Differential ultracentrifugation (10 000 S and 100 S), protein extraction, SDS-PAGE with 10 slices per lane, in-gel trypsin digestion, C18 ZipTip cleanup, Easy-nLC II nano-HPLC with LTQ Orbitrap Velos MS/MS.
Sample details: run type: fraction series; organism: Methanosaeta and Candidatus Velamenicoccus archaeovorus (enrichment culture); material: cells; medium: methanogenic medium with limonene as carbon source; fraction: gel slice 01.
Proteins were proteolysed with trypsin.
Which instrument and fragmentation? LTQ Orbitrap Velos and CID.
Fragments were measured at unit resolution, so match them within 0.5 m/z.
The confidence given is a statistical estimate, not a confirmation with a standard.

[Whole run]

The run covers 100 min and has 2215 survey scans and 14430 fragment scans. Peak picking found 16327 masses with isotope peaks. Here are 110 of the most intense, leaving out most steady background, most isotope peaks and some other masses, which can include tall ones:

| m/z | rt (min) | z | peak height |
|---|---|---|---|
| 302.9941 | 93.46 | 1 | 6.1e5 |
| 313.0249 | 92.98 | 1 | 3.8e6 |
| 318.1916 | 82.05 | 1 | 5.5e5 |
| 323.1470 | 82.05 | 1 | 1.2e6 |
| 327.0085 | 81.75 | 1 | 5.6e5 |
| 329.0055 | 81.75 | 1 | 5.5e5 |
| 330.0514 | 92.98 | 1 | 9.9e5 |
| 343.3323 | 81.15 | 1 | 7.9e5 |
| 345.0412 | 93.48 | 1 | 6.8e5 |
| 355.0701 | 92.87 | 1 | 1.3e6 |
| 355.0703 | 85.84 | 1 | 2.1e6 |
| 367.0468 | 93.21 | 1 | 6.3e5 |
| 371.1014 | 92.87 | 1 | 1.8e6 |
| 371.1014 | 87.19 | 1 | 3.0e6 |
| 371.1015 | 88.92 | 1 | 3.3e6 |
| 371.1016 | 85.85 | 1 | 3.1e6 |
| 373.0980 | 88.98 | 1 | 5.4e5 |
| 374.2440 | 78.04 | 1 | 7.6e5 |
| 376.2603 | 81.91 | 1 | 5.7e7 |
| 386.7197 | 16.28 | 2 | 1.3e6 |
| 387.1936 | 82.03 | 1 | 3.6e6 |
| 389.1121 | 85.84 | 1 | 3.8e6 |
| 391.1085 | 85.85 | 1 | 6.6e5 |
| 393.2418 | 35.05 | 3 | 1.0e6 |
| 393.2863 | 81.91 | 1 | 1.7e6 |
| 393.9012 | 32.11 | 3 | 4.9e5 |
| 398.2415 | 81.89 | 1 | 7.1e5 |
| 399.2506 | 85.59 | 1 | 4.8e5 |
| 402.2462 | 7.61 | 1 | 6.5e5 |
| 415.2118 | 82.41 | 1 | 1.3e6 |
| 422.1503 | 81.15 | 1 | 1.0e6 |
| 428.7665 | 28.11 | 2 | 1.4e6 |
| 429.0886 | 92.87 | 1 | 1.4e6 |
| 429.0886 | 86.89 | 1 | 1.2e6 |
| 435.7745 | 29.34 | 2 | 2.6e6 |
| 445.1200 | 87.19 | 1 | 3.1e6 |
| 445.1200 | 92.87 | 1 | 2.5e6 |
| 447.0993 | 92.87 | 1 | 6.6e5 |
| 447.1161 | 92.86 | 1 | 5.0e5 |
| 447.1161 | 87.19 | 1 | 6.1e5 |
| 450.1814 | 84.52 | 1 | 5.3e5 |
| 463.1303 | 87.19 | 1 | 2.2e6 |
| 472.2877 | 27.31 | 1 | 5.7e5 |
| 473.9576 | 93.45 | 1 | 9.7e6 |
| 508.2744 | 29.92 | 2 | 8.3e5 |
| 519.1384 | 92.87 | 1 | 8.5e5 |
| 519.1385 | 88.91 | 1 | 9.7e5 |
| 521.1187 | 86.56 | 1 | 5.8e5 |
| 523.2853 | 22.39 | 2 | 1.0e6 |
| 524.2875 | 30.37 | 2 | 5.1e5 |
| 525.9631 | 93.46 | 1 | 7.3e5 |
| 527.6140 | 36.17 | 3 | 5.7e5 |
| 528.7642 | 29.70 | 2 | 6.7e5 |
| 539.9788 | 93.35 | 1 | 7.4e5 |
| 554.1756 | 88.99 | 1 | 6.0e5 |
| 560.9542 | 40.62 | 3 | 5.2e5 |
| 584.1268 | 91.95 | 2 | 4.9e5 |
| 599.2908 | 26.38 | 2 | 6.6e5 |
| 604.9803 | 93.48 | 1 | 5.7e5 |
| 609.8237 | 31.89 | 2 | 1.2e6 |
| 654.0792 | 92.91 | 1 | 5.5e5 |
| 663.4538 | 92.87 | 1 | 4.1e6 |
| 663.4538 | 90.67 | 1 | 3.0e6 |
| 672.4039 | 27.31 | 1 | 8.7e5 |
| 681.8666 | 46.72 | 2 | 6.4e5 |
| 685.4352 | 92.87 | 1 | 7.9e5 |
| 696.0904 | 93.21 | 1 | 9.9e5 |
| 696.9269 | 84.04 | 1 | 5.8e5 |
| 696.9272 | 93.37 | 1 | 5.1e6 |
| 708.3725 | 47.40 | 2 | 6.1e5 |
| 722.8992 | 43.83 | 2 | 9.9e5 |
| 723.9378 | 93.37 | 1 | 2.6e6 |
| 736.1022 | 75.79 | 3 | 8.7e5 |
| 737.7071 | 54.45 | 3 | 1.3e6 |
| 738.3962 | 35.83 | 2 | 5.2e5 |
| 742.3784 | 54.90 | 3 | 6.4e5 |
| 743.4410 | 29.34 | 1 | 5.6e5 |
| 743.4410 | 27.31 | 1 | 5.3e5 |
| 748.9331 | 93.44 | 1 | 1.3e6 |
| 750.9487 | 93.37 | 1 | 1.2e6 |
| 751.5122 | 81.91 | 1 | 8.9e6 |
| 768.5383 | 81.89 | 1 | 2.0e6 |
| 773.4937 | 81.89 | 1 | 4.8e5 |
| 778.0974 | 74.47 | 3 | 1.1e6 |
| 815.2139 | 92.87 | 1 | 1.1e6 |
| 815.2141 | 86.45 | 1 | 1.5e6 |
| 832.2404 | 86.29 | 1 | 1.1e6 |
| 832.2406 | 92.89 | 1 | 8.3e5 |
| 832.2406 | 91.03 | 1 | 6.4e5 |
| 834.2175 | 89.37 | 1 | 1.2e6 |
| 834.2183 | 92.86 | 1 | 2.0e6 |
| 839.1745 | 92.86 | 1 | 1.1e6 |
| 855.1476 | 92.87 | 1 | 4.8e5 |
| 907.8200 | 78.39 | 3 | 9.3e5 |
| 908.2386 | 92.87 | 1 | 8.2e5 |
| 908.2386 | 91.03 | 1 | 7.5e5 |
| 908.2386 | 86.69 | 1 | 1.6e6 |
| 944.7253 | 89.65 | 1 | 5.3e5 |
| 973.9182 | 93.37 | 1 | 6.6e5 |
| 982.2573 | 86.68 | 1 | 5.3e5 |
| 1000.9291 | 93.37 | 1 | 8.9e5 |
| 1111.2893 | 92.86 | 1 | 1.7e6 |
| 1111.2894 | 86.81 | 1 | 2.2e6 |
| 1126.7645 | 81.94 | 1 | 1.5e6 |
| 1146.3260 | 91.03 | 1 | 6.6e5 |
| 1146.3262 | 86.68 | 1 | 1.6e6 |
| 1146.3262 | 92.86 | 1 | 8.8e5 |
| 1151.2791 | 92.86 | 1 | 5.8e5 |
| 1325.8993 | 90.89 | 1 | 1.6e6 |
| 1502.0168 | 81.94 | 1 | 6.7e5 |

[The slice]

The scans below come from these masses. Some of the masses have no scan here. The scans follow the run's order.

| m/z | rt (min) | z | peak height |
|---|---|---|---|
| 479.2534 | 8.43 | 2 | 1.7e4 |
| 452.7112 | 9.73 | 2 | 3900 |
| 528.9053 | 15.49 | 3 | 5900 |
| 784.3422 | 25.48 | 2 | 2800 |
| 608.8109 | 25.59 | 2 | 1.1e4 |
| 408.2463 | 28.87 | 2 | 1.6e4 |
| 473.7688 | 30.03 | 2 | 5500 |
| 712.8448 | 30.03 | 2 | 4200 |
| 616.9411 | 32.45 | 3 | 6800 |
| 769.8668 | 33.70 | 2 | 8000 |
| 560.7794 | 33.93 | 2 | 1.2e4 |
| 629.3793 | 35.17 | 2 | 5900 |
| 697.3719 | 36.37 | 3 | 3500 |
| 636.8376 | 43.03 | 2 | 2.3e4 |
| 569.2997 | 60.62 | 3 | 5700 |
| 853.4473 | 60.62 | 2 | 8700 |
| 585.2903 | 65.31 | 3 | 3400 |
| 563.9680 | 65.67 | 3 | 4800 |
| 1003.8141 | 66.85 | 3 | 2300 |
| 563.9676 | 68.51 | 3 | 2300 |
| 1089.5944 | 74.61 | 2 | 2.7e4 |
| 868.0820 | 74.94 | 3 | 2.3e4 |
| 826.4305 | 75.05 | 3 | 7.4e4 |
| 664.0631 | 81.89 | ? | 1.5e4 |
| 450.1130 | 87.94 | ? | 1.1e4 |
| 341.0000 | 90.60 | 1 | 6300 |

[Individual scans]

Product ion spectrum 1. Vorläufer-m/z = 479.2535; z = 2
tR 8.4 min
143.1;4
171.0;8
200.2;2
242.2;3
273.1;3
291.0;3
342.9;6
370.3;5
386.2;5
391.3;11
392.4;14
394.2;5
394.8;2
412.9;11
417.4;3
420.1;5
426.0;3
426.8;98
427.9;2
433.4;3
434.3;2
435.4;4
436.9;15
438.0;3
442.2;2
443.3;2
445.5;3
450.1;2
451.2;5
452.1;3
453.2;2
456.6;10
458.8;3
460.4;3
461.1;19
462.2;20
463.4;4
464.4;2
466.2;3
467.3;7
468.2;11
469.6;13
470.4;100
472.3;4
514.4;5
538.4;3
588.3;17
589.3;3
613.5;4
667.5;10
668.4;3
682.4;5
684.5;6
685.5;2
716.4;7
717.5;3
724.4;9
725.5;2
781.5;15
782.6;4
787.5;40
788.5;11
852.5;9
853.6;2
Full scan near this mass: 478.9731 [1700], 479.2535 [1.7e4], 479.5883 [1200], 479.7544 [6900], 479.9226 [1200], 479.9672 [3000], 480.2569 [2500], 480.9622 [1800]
Ranked matches:
  AVAKPAEGGAS (99%)
Peaks accounted for: parent-H2O++ 470.4 | b10++ 426.8 | y9 787.5 | y7 588.3 | b9 781.5 | y9 iso1 788.5 | b9++ 391.3 | b7 667.5 | b8 724.4 | b10 852.5 | y8 716.4 | b5 467.3 | y5 420.1 | b4 370.3 | b9 iso1 782.6 | a2 143.1 | y7 iso1 589.3 | y8 iso1 717.5 | b3 242.2 | b6 538.4 | y4-H2O 273.1 | b7 iso1 668.4 | b10 iso1 853.6 | b8 iso1 725.5

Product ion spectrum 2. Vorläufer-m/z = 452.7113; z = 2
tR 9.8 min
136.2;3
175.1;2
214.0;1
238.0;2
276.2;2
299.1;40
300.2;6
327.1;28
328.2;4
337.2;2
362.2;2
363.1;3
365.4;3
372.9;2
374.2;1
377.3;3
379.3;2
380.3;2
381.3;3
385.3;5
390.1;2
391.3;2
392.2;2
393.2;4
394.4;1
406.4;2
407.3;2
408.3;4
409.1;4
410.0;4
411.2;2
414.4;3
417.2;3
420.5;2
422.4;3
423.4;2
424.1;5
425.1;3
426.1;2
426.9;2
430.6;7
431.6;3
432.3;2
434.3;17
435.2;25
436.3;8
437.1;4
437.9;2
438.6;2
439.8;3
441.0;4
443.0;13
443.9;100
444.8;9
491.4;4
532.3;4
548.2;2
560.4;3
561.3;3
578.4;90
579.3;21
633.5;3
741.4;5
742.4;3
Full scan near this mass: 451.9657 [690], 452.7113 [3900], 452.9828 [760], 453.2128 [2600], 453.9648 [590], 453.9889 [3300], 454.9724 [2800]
Ranked matches:
  YYSNTTR (99%)
Peaks accounted for: parent-H2O++ 443.9 | y5 578.4 | a2 299.1 | b2 327.1 | y5 iso1 579.3 | y6 741.4 | y4 491.4 | b3 414.4 | y3 377.3 | y6 iso1 742.4

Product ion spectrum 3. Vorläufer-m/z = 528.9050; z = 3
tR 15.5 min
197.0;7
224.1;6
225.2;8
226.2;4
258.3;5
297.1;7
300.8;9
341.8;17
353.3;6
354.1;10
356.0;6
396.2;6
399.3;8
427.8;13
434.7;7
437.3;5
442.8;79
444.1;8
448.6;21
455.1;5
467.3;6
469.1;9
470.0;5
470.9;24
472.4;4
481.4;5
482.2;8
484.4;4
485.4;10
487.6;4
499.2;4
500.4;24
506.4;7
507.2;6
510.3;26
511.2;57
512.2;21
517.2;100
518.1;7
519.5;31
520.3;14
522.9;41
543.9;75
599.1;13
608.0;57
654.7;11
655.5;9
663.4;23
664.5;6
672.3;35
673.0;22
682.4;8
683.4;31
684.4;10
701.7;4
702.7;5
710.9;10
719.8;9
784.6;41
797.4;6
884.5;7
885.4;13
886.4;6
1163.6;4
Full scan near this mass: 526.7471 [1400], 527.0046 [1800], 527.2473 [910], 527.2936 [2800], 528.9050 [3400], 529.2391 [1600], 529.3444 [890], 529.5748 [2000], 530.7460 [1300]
Ranked matches:
  QIEQSDSDYDKEK (99%)
Peaks accounted for: y7++ 442.8 | y9++ 543.9 | y10++ 608.0 | parent-H2O+++ 522.9 | y11++ 672.3 | y4 519.5 | y8++ 500.4 | y11-H2O++ 663.4 | y11+++ 448.6 | y5++ 341.8 | b8-H2O 885.4 | b12-H2O++ 710.9 | b3-NH3 354.1 | b12++ or y12-H2O++ 719.8 | y5 682.4 | y6++ 399.3 | b4-NH3 482.2 | b2-NH3 225.2 | y7 884.5 | y6 797.4 | b3-H2O 353.3 | b2-H2O 224.1 | y2-H2O 258.3 | b4-H2O 481.4 | b4 499.2

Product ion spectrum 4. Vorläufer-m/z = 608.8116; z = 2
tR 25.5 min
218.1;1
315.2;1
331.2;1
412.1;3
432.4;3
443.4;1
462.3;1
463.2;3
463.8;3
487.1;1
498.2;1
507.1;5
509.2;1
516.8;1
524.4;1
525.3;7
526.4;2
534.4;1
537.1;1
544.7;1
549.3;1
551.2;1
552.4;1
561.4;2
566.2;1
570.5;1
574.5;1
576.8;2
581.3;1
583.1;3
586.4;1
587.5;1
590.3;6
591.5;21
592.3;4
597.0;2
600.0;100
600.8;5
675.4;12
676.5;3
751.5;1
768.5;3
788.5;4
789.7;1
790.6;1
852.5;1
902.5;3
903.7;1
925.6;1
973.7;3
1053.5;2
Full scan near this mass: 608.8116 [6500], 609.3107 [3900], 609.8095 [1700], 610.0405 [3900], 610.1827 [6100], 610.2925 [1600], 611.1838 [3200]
Ranked matches:
  QDANLNETLAK (99%)
Peaks accounted for: parent-H2O++ 600.0 | y6 675.4 | b5-NH3 525.3 | y7 788.5 | y4 432.4 | y6 iso1 676.5 | y8 902.5 | y9 973.7 | b7-NH3 768.5 | b4-NH3 412.1 | y5 561.4 | b5-NH3 iso1 526.4 | y7 iso1 789.7 | y8 iso1 903.7

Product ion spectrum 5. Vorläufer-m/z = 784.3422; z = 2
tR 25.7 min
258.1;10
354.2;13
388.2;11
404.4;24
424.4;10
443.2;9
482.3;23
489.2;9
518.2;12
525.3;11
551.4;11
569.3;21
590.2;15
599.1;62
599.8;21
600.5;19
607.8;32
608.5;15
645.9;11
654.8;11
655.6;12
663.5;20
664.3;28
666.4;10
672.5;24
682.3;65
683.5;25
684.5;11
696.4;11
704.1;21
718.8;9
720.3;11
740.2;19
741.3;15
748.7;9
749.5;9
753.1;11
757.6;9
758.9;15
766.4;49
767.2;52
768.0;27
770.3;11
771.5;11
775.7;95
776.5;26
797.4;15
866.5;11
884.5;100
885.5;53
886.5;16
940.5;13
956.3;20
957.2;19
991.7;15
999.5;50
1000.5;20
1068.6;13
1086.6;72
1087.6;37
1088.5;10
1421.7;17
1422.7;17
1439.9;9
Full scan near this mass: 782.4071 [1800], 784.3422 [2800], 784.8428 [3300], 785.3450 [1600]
Against scan 3, this peptide measures about 17.02 Da lighter. Shared peaks include scan 3's y5, y6, y7, y10++ and y11++. Shifted by that mass: scan 3's b4 to 482.3.
Ranked matches:
  (-17.03)-QIEQSDSDYDKEK (99%)
Peaks accounted for: y7 884.5 | parent-H2O++ 775.7 | y9 1086.6 | y5 682.3 | y7 iso1 885.5 | y8 999.5 | y9 iso1 1087.6 | y10++ 607.8 | y5 iso1 683.5 | y11++ 672.5 | y3 404.4 | b4 482.3 | b5 569.3 | y8 iso1 1000.5 | b12 1421.7 | b12 iso1 1422.7 | y6 797.4 | b3 354.2 | b7 771.5 | b5-H2O 551.4 | b6-H2O 666.4

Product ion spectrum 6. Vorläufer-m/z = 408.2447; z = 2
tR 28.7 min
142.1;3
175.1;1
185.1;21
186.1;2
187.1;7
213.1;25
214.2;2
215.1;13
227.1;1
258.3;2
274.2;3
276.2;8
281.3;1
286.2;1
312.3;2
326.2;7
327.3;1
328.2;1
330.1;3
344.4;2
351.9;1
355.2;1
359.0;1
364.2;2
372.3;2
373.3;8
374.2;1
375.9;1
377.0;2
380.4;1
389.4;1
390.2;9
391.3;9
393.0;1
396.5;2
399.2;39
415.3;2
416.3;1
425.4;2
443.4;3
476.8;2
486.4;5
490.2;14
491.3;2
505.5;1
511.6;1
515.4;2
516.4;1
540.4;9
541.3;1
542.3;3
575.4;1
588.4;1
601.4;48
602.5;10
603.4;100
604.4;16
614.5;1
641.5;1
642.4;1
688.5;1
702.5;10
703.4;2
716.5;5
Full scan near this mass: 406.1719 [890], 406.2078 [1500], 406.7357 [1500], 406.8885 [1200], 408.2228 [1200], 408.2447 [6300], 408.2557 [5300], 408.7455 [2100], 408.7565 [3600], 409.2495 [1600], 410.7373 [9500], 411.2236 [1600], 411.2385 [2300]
Ranked matches:
  VLLVDEK (90%)
Peaks accounted for: y5 603.4 | parent-H2O++ 399.2 | b2 213.1 | a2 185.1 | y5 iso1 604.4 | y4 490.2 | y3 391.3 | b5 540.4 | y2 276.2 | y3-H2O 373.3 | b3 326.2 | y6 716.5 | y4 iso1 491.3 | b5 iso1 541.3

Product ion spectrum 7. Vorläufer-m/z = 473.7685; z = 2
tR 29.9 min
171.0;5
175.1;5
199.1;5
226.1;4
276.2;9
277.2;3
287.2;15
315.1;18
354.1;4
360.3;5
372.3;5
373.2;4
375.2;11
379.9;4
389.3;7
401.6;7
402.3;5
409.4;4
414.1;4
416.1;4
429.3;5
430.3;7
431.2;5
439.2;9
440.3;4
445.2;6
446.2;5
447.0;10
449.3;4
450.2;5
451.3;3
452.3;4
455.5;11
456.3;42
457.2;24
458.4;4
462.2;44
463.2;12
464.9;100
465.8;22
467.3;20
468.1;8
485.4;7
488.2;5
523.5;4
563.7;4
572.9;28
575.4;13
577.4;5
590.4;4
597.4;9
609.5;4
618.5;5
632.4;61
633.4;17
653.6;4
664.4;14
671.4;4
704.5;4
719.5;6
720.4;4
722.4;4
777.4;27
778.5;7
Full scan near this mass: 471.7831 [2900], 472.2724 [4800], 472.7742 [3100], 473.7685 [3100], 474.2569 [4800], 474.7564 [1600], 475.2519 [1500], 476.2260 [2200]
Ranked matches:
  GSGLGLSVTR (99%)
Peaks accounted for: parent-H2O++ 464.9 | y6 632.4 | y4 462.2 | b6-H2O 467.3 | b4 315.1 | y6 iso1 633.4 | a4 287.2 | y5 575.4 | y4 iso1 463.2 | y3 375.2 | y2 276.2 | b6-H2O iso1 468.1 | b6 485.4 | y1 175.1 | b5 372.3 | b5-H2O 354.1 | b8 671.4

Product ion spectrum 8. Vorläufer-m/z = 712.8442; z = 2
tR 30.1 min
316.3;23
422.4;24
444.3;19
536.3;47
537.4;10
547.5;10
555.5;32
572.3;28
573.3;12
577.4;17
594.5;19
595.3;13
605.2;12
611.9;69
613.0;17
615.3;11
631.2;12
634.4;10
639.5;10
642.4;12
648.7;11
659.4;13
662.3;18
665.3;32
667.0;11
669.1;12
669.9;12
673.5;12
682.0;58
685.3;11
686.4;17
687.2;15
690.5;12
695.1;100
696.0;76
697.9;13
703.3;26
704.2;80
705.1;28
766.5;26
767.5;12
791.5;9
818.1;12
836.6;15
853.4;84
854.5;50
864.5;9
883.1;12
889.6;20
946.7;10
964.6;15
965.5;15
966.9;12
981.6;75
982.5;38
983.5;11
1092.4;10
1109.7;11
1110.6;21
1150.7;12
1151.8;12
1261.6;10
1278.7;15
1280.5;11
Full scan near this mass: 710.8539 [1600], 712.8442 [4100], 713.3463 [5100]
Ranked matches:
  MALQQSTENFQK (99%)
Peaks accounted for: y7 853.4 | parent-H2O++ 704.2 | y8 981.6 | y10++ 611.9 | y7 iso1 854.5 | y4 536.3 | y8 iso1 982.5 | y5 665.3 | y9++ 555.5 | b5 572.3 | y6 766.5 | y3 422.4 | b3 316.3 | b8 889.6 | b4 444.3 | b11 1278.7 | b6 659.4 | b6-NH3 642.4 | b5 iso1 573.3 | b10 1150.7 | y6 iso1 767.5 | y9 1109.7 | y4 iso1 537.4 | b11-NH3 1261.6

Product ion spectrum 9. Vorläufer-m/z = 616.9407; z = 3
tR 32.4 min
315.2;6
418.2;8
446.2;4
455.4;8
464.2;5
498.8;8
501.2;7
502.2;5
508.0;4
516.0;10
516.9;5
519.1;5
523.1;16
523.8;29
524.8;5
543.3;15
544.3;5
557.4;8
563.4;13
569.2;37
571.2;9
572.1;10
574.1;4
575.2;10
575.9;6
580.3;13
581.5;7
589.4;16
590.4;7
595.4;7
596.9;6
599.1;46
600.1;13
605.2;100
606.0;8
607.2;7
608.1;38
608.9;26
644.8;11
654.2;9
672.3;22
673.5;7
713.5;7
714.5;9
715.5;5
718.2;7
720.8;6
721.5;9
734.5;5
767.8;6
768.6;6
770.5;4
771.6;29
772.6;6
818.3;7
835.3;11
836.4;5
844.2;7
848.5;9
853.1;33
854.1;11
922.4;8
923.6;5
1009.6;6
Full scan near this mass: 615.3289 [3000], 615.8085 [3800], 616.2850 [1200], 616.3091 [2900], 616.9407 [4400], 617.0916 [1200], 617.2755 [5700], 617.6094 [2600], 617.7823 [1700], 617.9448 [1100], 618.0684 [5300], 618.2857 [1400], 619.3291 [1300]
Ranked matches:
  GSYTM(+15.99)HFSSYEEVPAK (99%)
Peaks accounted for: y14+++ 569.2 | y14++ 853.1 | y13++ 771.6 | y6 672.3 | b10++ 589.4 | y5 543.3 | b10-H2O++ 580.3 | y7 835.3 | b11-H2O++ 644.8 | b11++ or y6-H2O 654.2 | y8 922.4 | b8-H2O++ 455.4 | y7++ 418.2 | b12++ 718.2 | y6 iso1 673.5 | y7-NH3 818.3 | y3 315.2 | y12++ 720.8 | b13++ 767.8 | y9 1009.6 | y7 iso1 836.4 | b8++ 464.2 | y8 iso1 923.6 | y5 iso1 544.3

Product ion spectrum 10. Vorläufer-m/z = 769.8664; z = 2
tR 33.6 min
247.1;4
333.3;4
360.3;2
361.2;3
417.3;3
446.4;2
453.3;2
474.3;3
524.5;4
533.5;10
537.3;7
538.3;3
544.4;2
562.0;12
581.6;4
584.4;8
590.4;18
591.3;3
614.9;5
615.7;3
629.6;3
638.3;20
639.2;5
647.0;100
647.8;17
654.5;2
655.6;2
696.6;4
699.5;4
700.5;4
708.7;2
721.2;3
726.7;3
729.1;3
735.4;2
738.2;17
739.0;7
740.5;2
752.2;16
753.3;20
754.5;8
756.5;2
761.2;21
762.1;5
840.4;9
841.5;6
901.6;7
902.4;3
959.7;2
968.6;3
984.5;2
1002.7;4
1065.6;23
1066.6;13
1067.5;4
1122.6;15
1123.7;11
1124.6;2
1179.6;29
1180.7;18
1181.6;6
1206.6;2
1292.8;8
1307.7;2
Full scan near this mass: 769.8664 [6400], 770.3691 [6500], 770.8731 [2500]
Ranked matches:
  FVIGGPQSDTGM(+15.99)TGR (99%)
Peaks accounted for: y13++ 647.0 | y12 1179.6 | y10 1065.6 | parent-H2O++ 761.2 | y7 753.3 | y6 638.3 | y12 iso1 1180.7 | y12++ 590.4 | y11 1122.6 | y10 iso1 1066.6 | y11++ 562.0 | y11 iso1 1123.7 | y10++ 533.5 | y8 840.4 | y13 1292.8 | y5 537.3 | b9 901.6 | y6 iso1 639.2 | b7 699.5 | b10 1002.7 | y3 333.3 | y14++ 696.6 | b2 247.1 | b5 474.3 | y9 968.6 | b9 iso1 902.4 | b4 417.3 | y5 iso1 538.3 | b10-H2O 984.5 | b3 360.3 | a5 446.4 | y7-H2O 735.4 | b13 1307.7 | b12 1206.6

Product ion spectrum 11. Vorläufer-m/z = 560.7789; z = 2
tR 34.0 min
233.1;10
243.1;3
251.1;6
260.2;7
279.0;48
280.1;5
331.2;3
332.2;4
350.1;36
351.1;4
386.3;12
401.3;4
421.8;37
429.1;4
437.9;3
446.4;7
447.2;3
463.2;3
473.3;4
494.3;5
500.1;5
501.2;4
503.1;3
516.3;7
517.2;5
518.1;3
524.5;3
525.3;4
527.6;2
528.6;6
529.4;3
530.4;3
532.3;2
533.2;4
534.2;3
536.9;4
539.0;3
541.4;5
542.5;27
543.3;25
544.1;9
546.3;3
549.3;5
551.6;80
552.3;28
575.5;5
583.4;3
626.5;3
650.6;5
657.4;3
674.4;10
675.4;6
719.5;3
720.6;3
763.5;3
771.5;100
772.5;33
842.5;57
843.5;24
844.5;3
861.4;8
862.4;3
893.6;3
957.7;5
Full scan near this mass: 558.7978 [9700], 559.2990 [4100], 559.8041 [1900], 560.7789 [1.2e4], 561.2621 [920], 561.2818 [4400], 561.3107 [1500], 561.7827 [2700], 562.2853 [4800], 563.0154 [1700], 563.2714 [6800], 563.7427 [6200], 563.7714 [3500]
Ranked matches:
  YDAPVEADLK (99%)
Peaks accounted for: y7 771.5 | parent-H2O++ 551.6 | y8 842.5 | b2 279.0 | y8++ 421.8 | b3 350.1 | y7 iso1 772.5 | y8 iso1 843.5 | y7++ 386.3 | y6 674.4 | b8 861.4 | y2 260.2 | y4 446.4 | a2 251.1 | b6 675.4 | y5 575.5 | b3 iso1 351.1 | b3-H2O 332.2 | b5 546.3 | b8 iso1 862.4

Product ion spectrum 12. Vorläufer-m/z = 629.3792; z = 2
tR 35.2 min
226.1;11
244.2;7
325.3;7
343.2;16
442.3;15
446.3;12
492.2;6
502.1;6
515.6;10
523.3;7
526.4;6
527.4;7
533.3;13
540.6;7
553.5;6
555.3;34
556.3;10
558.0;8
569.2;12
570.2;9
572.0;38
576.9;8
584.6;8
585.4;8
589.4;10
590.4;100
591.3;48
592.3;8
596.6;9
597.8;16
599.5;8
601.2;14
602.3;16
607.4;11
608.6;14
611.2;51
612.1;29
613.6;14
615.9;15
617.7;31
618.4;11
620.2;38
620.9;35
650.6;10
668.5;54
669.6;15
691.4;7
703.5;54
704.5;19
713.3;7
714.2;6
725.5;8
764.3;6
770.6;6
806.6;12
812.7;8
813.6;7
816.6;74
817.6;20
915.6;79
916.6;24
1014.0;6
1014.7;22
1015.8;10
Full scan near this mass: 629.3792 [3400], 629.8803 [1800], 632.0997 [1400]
Ranked matches:
  DKVVLLGSTVAR (99%)
Peaks accounted for: y6 590.4 | y9 915.6 | y8 816.6 | b6 668.5 | y7 703.5 | y6 iso1 591.3 | parent-H2O++ 620.2 | y11++ 572.0 | b5 555.3 | y9 iso1 916.6 | y10 1014.7 | y8 iso1 817.6 | y7 iso1 704.5 | b3 343.2 | b4 442.3 | b6 iso1 669.6 | y5 533.3 | y4 446.3 | b2-H2O 226.1 | b5 iso1 556.3 | y10 iso1 1015.8 | b8 812.7 | b7 725.5 | b3-H2O 325.3 | b2 244.2 | a5 527.4

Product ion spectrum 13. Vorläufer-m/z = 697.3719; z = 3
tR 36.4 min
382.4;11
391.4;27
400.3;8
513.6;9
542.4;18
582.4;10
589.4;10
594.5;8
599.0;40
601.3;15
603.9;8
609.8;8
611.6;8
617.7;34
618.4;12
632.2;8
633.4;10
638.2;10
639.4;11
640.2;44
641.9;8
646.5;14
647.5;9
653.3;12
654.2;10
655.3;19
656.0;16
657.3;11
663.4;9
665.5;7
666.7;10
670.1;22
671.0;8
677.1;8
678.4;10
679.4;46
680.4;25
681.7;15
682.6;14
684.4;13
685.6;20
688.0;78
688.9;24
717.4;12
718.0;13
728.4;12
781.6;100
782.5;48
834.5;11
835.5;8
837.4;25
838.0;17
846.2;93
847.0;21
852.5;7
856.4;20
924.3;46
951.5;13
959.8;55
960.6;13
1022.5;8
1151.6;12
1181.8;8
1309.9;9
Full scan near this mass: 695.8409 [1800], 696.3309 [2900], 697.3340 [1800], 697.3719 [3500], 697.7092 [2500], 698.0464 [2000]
Ranked matches:
  TAAGVQEAKPQDLPPTPLEK (90%)
Peaks accounted for: y7 781.6 | y15++ 846.2 | y18++ 959.8 | y7 iso1 782.5 | y17++ 924.3 | y18+++ 640.2 | b12++ 599.0 | y11++ 617.7 | y7++ 391.4 | b9 856.4 | b13++ 655.3 | b13-H2O++ 646.5 | y6 684.4 | b8 728.4 | y13++ 717.4 | b7 657.3 | b7-H2O 639.4 | b5 400.3

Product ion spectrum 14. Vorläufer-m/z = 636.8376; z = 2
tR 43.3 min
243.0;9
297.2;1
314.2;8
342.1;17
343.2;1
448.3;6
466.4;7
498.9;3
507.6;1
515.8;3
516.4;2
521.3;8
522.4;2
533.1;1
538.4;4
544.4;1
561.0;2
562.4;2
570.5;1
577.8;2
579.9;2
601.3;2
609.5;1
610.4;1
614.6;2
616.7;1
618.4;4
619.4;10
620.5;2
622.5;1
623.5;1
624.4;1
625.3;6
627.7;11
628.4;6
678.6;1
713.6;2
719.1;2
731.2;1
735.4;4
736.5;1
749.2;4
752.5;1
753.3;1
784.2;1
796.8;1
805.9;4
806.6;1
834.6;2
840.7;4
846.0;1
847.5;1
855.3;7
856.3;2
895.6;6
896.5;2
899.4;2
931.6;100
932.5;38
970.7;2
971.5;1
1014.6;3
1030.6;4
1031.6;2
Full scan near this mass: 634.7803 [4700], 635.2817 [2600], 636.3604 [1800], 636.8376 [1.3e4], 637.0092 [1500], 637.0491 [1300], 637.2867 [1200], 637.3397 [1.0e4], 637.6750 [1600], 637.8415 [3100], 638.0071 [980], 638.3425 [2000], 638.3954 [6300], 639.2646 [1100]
Ranked matches:
  GGQVPVVDFAGAR (99%)
Peaks accounted for: y9 931.6 | y9 iso1 932.5 | b4 342.1 | parent-H2O++ 627.7 | b7-H2O 619.4 | b3 243.0 | a4 314.2 | y9++ 466.4 | y6-H2O 618.4 | y10 1030.6 | b6 538.4 | y10++ 515.8 | y10 iso1 1031.6 | b7-H2O iso1 620.5

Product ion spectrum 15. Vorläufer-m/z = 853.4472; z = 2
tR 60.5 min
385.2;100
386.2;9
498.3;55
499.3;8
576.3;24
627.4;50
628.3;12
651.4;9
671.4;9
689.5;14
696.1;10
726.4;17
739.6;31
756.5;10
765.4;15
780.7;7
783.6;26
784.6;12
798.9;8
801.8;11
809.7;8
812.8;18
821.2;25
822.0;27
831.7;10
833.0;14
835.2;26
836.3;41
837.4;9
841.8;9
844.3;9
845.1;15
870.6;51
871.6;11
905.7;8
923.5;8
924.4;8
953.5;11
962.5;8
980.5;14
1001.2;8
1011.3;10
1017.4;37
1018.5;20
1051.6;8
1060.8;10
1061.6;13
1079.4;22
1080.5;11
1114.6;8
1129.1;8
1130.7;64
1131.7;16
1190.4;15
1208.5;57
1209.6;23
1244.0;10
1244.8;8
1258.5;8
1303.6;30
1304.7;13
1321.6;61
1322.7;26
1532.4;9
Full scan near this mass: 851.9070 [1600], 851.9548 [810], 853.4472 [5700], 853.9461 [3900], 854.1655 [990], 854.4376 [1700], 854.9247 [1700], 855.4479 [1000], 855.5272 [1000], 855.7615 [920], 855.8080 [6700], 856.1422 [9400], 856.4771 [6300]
Ranked matches:
  LDSM(+15.99)ILM(+15.99)SGVELPIR (99%)
Peaks accounted for: y3 385.2 | y10 1130.7 | b12 1321.6 | b11 1208.5 | y4 498.3 | y8 870.6 | y5 627.4 | b7 836.3 | y9 1017.4 | y13++ 739.6 | b12-H2O 1303.6 | b12 iso1 1322.7 | y7 783.6 | b5 576.3 | b11 iso1 1209.6 | b10 1079.4 | y9 iso1 1018.5 | y6 726.4 | y10 iso1 1131.7 | b11-H2O 1190.4 | y7-H2O 765.4 | b6 689.5 | b9 980.5 | b12-H2O iso1 1304.7 | y7 iso1 784.6 | y5 iso1 628.3 | y8 iso1 871.6 | b10 iso1 1080.5 | y12++ 696.1 | b7 iso1 837.4 | b6-H2O 671.4 | y3 iso1 386.2 | parent-H2O++ 844.3 | b8 923.5 | y4 iso1 499.3 | b9-H2O 962.5

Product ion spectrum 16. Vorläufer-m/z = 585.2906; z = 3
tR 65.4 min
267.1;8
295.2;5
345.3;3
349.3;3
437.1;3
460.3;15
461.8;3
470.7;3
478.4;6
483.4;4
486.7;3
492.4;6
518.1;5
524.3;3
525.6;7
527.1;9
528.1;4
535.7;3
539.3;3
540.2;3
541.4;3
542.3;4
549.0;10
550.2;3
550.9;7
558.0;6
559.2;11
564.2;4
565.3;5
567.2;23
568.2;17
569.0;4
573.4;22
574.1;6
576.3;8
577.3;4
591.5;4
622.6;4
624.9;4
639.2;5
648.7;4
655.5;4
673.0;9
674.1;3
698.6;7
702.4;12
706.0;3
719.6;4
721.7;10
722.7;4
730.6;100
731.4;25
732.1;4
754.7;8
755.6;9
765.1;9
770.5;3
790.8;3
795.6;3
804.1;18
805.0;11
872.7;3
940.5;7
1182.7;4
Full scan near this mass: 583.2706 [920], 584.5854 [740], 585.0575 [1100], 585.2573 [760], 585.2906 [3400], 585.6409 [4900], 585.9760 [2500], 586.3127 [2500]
Ranked matches:
  FFDTM(+15.99)IAAHLLESSR (99%)
Peaks accounted for: y13++ 730.6 | b10-H2O++ or y5-H2O 573.4 | y14++ 804.1 | y4-H2O 460.3 | y10++ 549.0 | y13-H2O++ or y13-NH3++ 721.7 | y12++ 673.0 | a2 267.1 | y9++ 492.4 | y4 478.4 | b2 295.2 | y5 591.5 | y11++ 622.6 | y3 349.3

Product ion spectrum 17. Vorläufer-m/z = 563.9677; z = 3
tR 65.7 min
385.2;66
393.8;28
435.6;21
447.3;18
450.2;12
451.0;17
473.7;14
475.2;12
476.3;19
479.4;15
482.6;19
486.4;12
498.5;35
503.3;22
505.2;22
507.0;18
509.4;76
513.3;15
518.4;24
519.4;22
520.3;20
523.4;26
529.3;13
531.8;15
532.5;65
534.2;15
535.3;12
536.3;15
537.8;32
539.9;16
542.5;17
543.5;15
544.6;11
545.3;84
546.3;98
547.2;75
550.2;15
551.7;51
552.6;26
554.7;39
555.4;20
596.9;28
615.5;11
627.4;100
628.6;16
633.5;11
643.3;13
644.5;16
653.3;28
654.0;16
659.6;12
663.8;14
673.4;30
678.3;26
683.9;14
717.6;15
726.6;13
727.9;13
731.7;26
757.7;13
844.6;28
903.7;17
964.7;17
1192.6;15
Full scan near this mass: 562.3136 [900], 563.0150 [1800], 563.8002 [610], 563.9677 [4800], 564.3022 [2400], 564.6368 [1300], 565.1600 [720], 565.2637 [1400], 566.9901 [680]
Compared with scan 15, this peptide measures about 16.00 Da lighter. The peaks in common include that scan's y3, y4, y5 and y6. Moved by the same mass, divided by the ion's charge: that scan's b6 to 673.4, b9 to 964.7, b11 to 1192.6, y13++ to 731.7.
Ranked matches:
  LDSMILM(+15.99)SGVELPIR (99%)
Peaks accounted for: y5 627.4 | y9++ 509.4 | y3 385.2 | b10++ 532.5 | y4 498.5 | b6 673.4 | b12++ 653.3 | b11++ 596.9 | y13++ 731.7 | b4 447.3 | b9 964.7 | y5 iso1 628.6 | b11 1192.6 | y6 726.6

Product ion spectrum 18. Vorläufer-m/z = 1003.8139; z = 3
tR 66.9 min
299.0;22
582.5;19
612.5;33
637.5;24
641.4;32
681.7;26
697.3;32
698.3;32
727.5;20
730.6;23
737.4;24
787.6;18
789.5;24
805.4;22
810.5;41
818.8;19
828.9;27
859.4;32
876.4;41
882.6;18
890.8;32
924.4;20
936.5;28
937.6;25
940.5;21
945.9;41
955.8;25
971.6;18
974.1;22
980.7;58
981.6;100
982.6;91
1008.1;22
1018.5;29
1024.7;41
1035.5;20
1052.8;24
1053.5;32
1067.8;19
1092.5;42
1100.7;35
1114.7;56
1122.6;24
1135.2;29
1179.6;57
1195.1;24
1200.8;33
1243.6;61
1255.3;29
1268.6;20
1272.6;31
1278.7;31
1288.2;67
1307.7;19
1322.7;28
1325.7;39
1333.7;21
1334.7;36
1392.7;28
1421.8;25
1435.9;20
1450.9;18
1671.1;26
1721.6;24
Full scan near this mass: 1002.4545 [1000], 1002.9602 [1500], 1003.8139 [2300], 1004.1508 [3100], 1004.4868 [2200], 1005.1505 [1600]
Ranked matches: not identified

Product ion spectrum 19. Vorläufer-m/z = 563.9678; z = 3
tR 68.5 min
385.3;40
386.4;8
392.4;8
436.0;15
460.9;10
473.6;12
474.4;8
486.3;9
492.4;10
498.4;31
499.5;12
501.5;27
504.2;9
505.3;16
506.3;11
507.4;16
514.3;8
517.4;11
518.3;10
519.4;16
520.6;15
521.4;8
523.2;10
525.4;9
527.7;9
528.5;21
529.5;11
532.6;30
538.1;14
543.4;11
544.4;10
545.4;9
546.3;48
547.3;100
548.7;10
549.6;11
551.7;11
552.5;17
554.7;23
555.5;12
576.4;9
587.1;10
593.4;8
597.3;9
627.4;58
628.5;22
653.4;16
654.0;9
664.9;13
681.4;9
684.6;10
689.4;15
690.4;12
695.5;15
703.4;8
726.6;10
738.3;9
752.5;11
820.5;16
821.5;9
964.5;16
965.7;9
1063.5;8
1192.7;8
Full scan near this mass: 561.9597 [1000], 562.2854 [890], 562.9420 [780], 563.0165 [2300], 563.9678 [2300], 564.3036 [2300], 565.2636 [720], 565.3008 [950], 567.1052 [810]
The same precursor as scan 17, but 3 min later. A modification may sit on another residue here, which would move the fragments between the two sites. Recurring here: that scan's b9, b10++, b12++, y3, y4, y5 and y6.
Ranked matches:
  LDSM(+15.99)ILMSGVELPIR (98%)
Peaks accounted for: y5 627.4 | y3 385.3 | y4 498.4 | b10++ 532.6 | y9++ 501.5 | y5 iso1 628.5 | b12++ 653.4 | b7 820.5 | b9 964.5 | b6 689.4 | y8++ 436.0 | y4 iso1 499.5 | y6 726.6 | b9 iso1 965.7 | b7 iso1 821.5 | b5 576.4 | y3 iso1 386.4 | y7++ 392.4 | b10 1063.5

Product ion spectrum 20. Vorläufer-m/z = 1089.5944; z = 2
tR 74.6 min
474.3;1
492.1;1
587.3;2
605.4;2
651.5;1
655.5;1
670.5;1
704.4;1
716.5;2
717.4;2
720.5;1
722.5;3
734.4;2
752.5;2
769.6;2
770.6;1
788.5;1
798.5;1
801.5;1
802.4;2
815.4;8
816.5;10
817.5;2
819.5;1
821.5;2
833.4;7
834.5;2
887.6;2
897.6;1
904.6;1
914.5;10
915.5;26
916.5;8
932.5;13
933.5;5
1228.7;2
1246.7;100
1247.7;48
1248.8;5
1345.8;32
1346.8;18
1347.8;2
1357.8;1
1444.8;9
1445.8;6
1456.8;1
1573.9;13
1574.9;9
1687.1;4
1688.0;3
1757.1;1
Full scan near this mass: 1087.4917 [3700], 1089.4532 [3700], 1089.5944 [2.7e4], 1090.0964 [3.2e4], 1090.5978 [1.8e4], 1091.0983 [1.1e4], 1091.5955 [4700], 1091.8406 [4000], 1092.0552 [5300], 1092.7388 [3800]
Ranked matches:
  YNTLIEVVPTNIVASAAGFAK (90%)
Peaks accounted for: y13 1246.7 | y13 iso1 1247.7 | y14 1345.8 | b8-NH3 915.5 | y14 iso1 1346.8 | b8 932.5 | y16 1573.9 | b8-H2O 914.5 | b7-NH3 816.5 | y15 1444.8 | y16 iso1 1574.9 | b7-H2O 815.4 | b7 833.4 | y15 iso1 1445.8 | b8 iso1 933.5 | y17 1687.1 | y17 iso1 1688.0 | y8 722.5 | b7-NH3 iso1 817.5 | b7 iso1 834.5 | y9 821.5 | b13 1456.8 | b12 1357.8

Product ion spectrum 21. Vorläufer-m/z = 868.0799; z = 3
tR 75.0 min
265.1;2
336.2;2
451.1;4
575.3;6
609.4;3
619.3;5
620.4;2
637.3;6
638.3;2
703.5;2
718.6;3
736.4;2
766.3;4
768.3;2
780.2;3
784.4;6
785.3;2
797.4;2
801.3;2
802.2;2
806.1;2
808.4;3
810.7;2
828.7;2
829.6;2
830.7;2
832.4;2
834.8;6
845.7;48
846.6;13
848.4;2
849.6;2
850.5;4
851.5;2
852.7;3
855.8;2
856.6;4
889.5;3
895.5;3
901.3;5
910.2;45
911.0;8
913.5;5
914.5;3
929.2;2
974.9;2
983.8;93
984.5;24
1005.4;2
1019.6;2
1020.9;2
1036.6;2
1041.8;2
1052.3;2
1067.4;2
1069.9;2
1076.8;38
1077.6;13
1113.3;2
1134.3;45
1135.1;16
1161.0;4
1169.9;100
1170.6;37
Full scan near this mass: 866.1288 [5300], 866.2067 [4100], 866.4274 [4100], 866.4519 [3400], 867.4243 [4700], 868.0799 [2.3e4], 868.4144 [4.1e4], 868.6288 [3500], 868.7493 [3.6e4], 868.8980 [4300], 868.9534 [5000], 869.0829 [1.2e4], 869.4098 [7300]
Ranked matches:
  TYADWFEPWSSTLEWKPPYAK (99%)
Peaks accounted for: y19++ 1169.9 | y16++ 983.8 | y14++ 845.7 | y15++ 910.2 | y18++ 1134.3 | y17++ 1076.8 | y5 575.3 | b5 637.3 | b7 913.5 | b5-H2O 619.3 | b4 451.1 | b6-H2O 766.3 | y19+++ 780.2 | b7-H2O 895.5 | y7 889.5 | b7 iso1 914.5 | y6 703.5 | b5 iso1 638.3 | b5-H2O iso1 620.4

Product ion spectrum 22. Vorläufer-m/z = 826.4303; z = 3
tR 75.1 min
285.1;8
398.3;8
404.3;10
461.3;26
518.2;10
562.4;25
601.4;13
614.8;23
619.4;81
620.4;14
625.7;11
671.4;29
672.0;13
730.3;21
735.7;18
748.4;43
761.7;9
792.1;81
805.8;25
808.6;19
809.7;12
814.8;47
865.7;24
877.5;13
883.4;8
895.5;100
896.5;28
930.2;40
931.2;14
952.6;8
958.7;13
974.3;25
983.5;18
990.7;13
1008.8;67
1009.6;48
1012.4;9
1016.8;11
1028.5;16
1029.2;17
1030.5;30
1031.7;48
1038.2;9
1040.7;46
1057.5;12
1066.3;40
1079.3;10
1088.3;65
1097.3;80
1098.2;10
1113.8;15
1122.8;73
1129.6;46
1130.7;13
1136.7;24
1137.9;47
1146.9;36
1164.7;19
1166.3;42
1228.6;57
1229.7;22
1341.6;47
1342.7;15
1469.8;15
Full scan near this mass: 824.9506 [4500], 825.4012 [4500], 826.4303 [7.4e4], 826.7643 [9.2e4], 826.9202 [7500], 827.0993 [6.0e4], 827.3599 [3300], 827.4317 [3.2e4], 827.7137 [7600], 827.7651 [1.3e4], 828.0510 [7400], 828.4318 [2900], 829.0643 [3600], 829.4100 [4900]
Ranked matches:
  GQVLDSSDDIVVIQIFEGTGGLSK (99%)
Peaks accounted for: y9 895.5 | b15++ 792.1 | y7 619.4 | y21++ 1097.3 | b22++ 1122.8 | y10 or b19++ 1008.8 | b12 1228.6 | b13 1341.6 | b11 1129.6 | y20++ 1040.7 | y8 748.4 | b23++ 1166.3 | b21++ 1066.3 | b17++ 930.2 | y22++ 1146.9 | b10 1030.5 | b13++ 671.4 | y9 iso1 896.5 | y5 461.3 | y6 562.4 | y19-H2O++ 974.3 | y11 1136.7 | b16++ 865.7 | b12++ 614.8 | b12 iso1 1229.7 | y8-H2O 730.3 | y19++ 983.5 | b14++ 735.7 | b13 iso1 1342.7 | b14 1469.8 | b22-H2O++ 1113.8 | y7 iso1 620.4 | y9-H2O 877.5 | y7-H2O 601.4 | b18++ 958.7 | b11 iso1 1130.7 | y12++ 625.7 | y4 404.3 | b10-H2O 1012.4 | b4 398.3 | b3 285.1

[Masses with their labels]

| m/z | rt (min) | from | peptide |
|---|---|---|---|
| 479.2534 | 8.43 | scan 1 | AVAKPAEGGAS |
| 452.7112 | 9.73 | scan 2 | YYSNTTR |
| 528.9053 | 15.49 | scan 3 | QIEQSDSDYDKEK |
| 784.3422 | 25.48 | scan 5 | (-17.03)-QIEQSDSDYDKEK |
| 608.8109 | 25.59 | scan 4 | QDANLNETLAK |
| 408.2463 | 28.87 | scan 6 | VLLVDEK |
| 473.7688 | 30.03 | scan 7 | GSGLGLSVTR |
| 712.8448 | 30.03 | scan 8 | MALQQSTENFQK |
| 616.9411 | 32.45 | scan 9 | GSYTM(+15.99)HFSSYEEVPAK |
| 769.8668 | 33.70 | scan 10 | FVIGGPQSDTGM(+15.99)TGR |
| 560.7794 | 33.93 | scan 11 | YDAPVEADLK |
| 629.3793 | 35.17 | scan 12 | DKVVLLGSTVAR |
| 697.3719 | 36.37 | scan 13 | TAAGVQEAKPQDLPPTPLEK |
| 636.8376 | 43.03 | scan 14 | GGQVPVVDFAGAR |
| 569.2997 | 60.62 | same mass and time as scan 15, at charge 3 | LDSM(+15.99)ILM(+15.99)SGVELPIR |
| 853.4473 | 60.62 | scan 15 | LDSM(+15.99)ILM(+15.99)SGVELPIR |
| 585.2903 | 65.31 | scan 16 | FFDTM(+15.99)IAAHLLESSR |
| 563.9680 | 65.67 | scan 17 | LDSMILM(+15.99)SGVELPIR |
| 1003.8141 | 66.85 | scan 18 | unassigned |
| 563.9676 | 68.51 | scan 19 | LDSM(+15.99)ILMSGVELPIR |
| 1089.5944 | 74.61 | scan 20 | YNTLIEVVPTNIVASAAGFAK |
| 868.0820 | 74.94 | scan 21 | TYADWFEPWSSTLEWKPPYAK |
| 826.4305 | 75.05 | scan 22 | GQVLDSSDDIVVIQIFEGTGGLSK |
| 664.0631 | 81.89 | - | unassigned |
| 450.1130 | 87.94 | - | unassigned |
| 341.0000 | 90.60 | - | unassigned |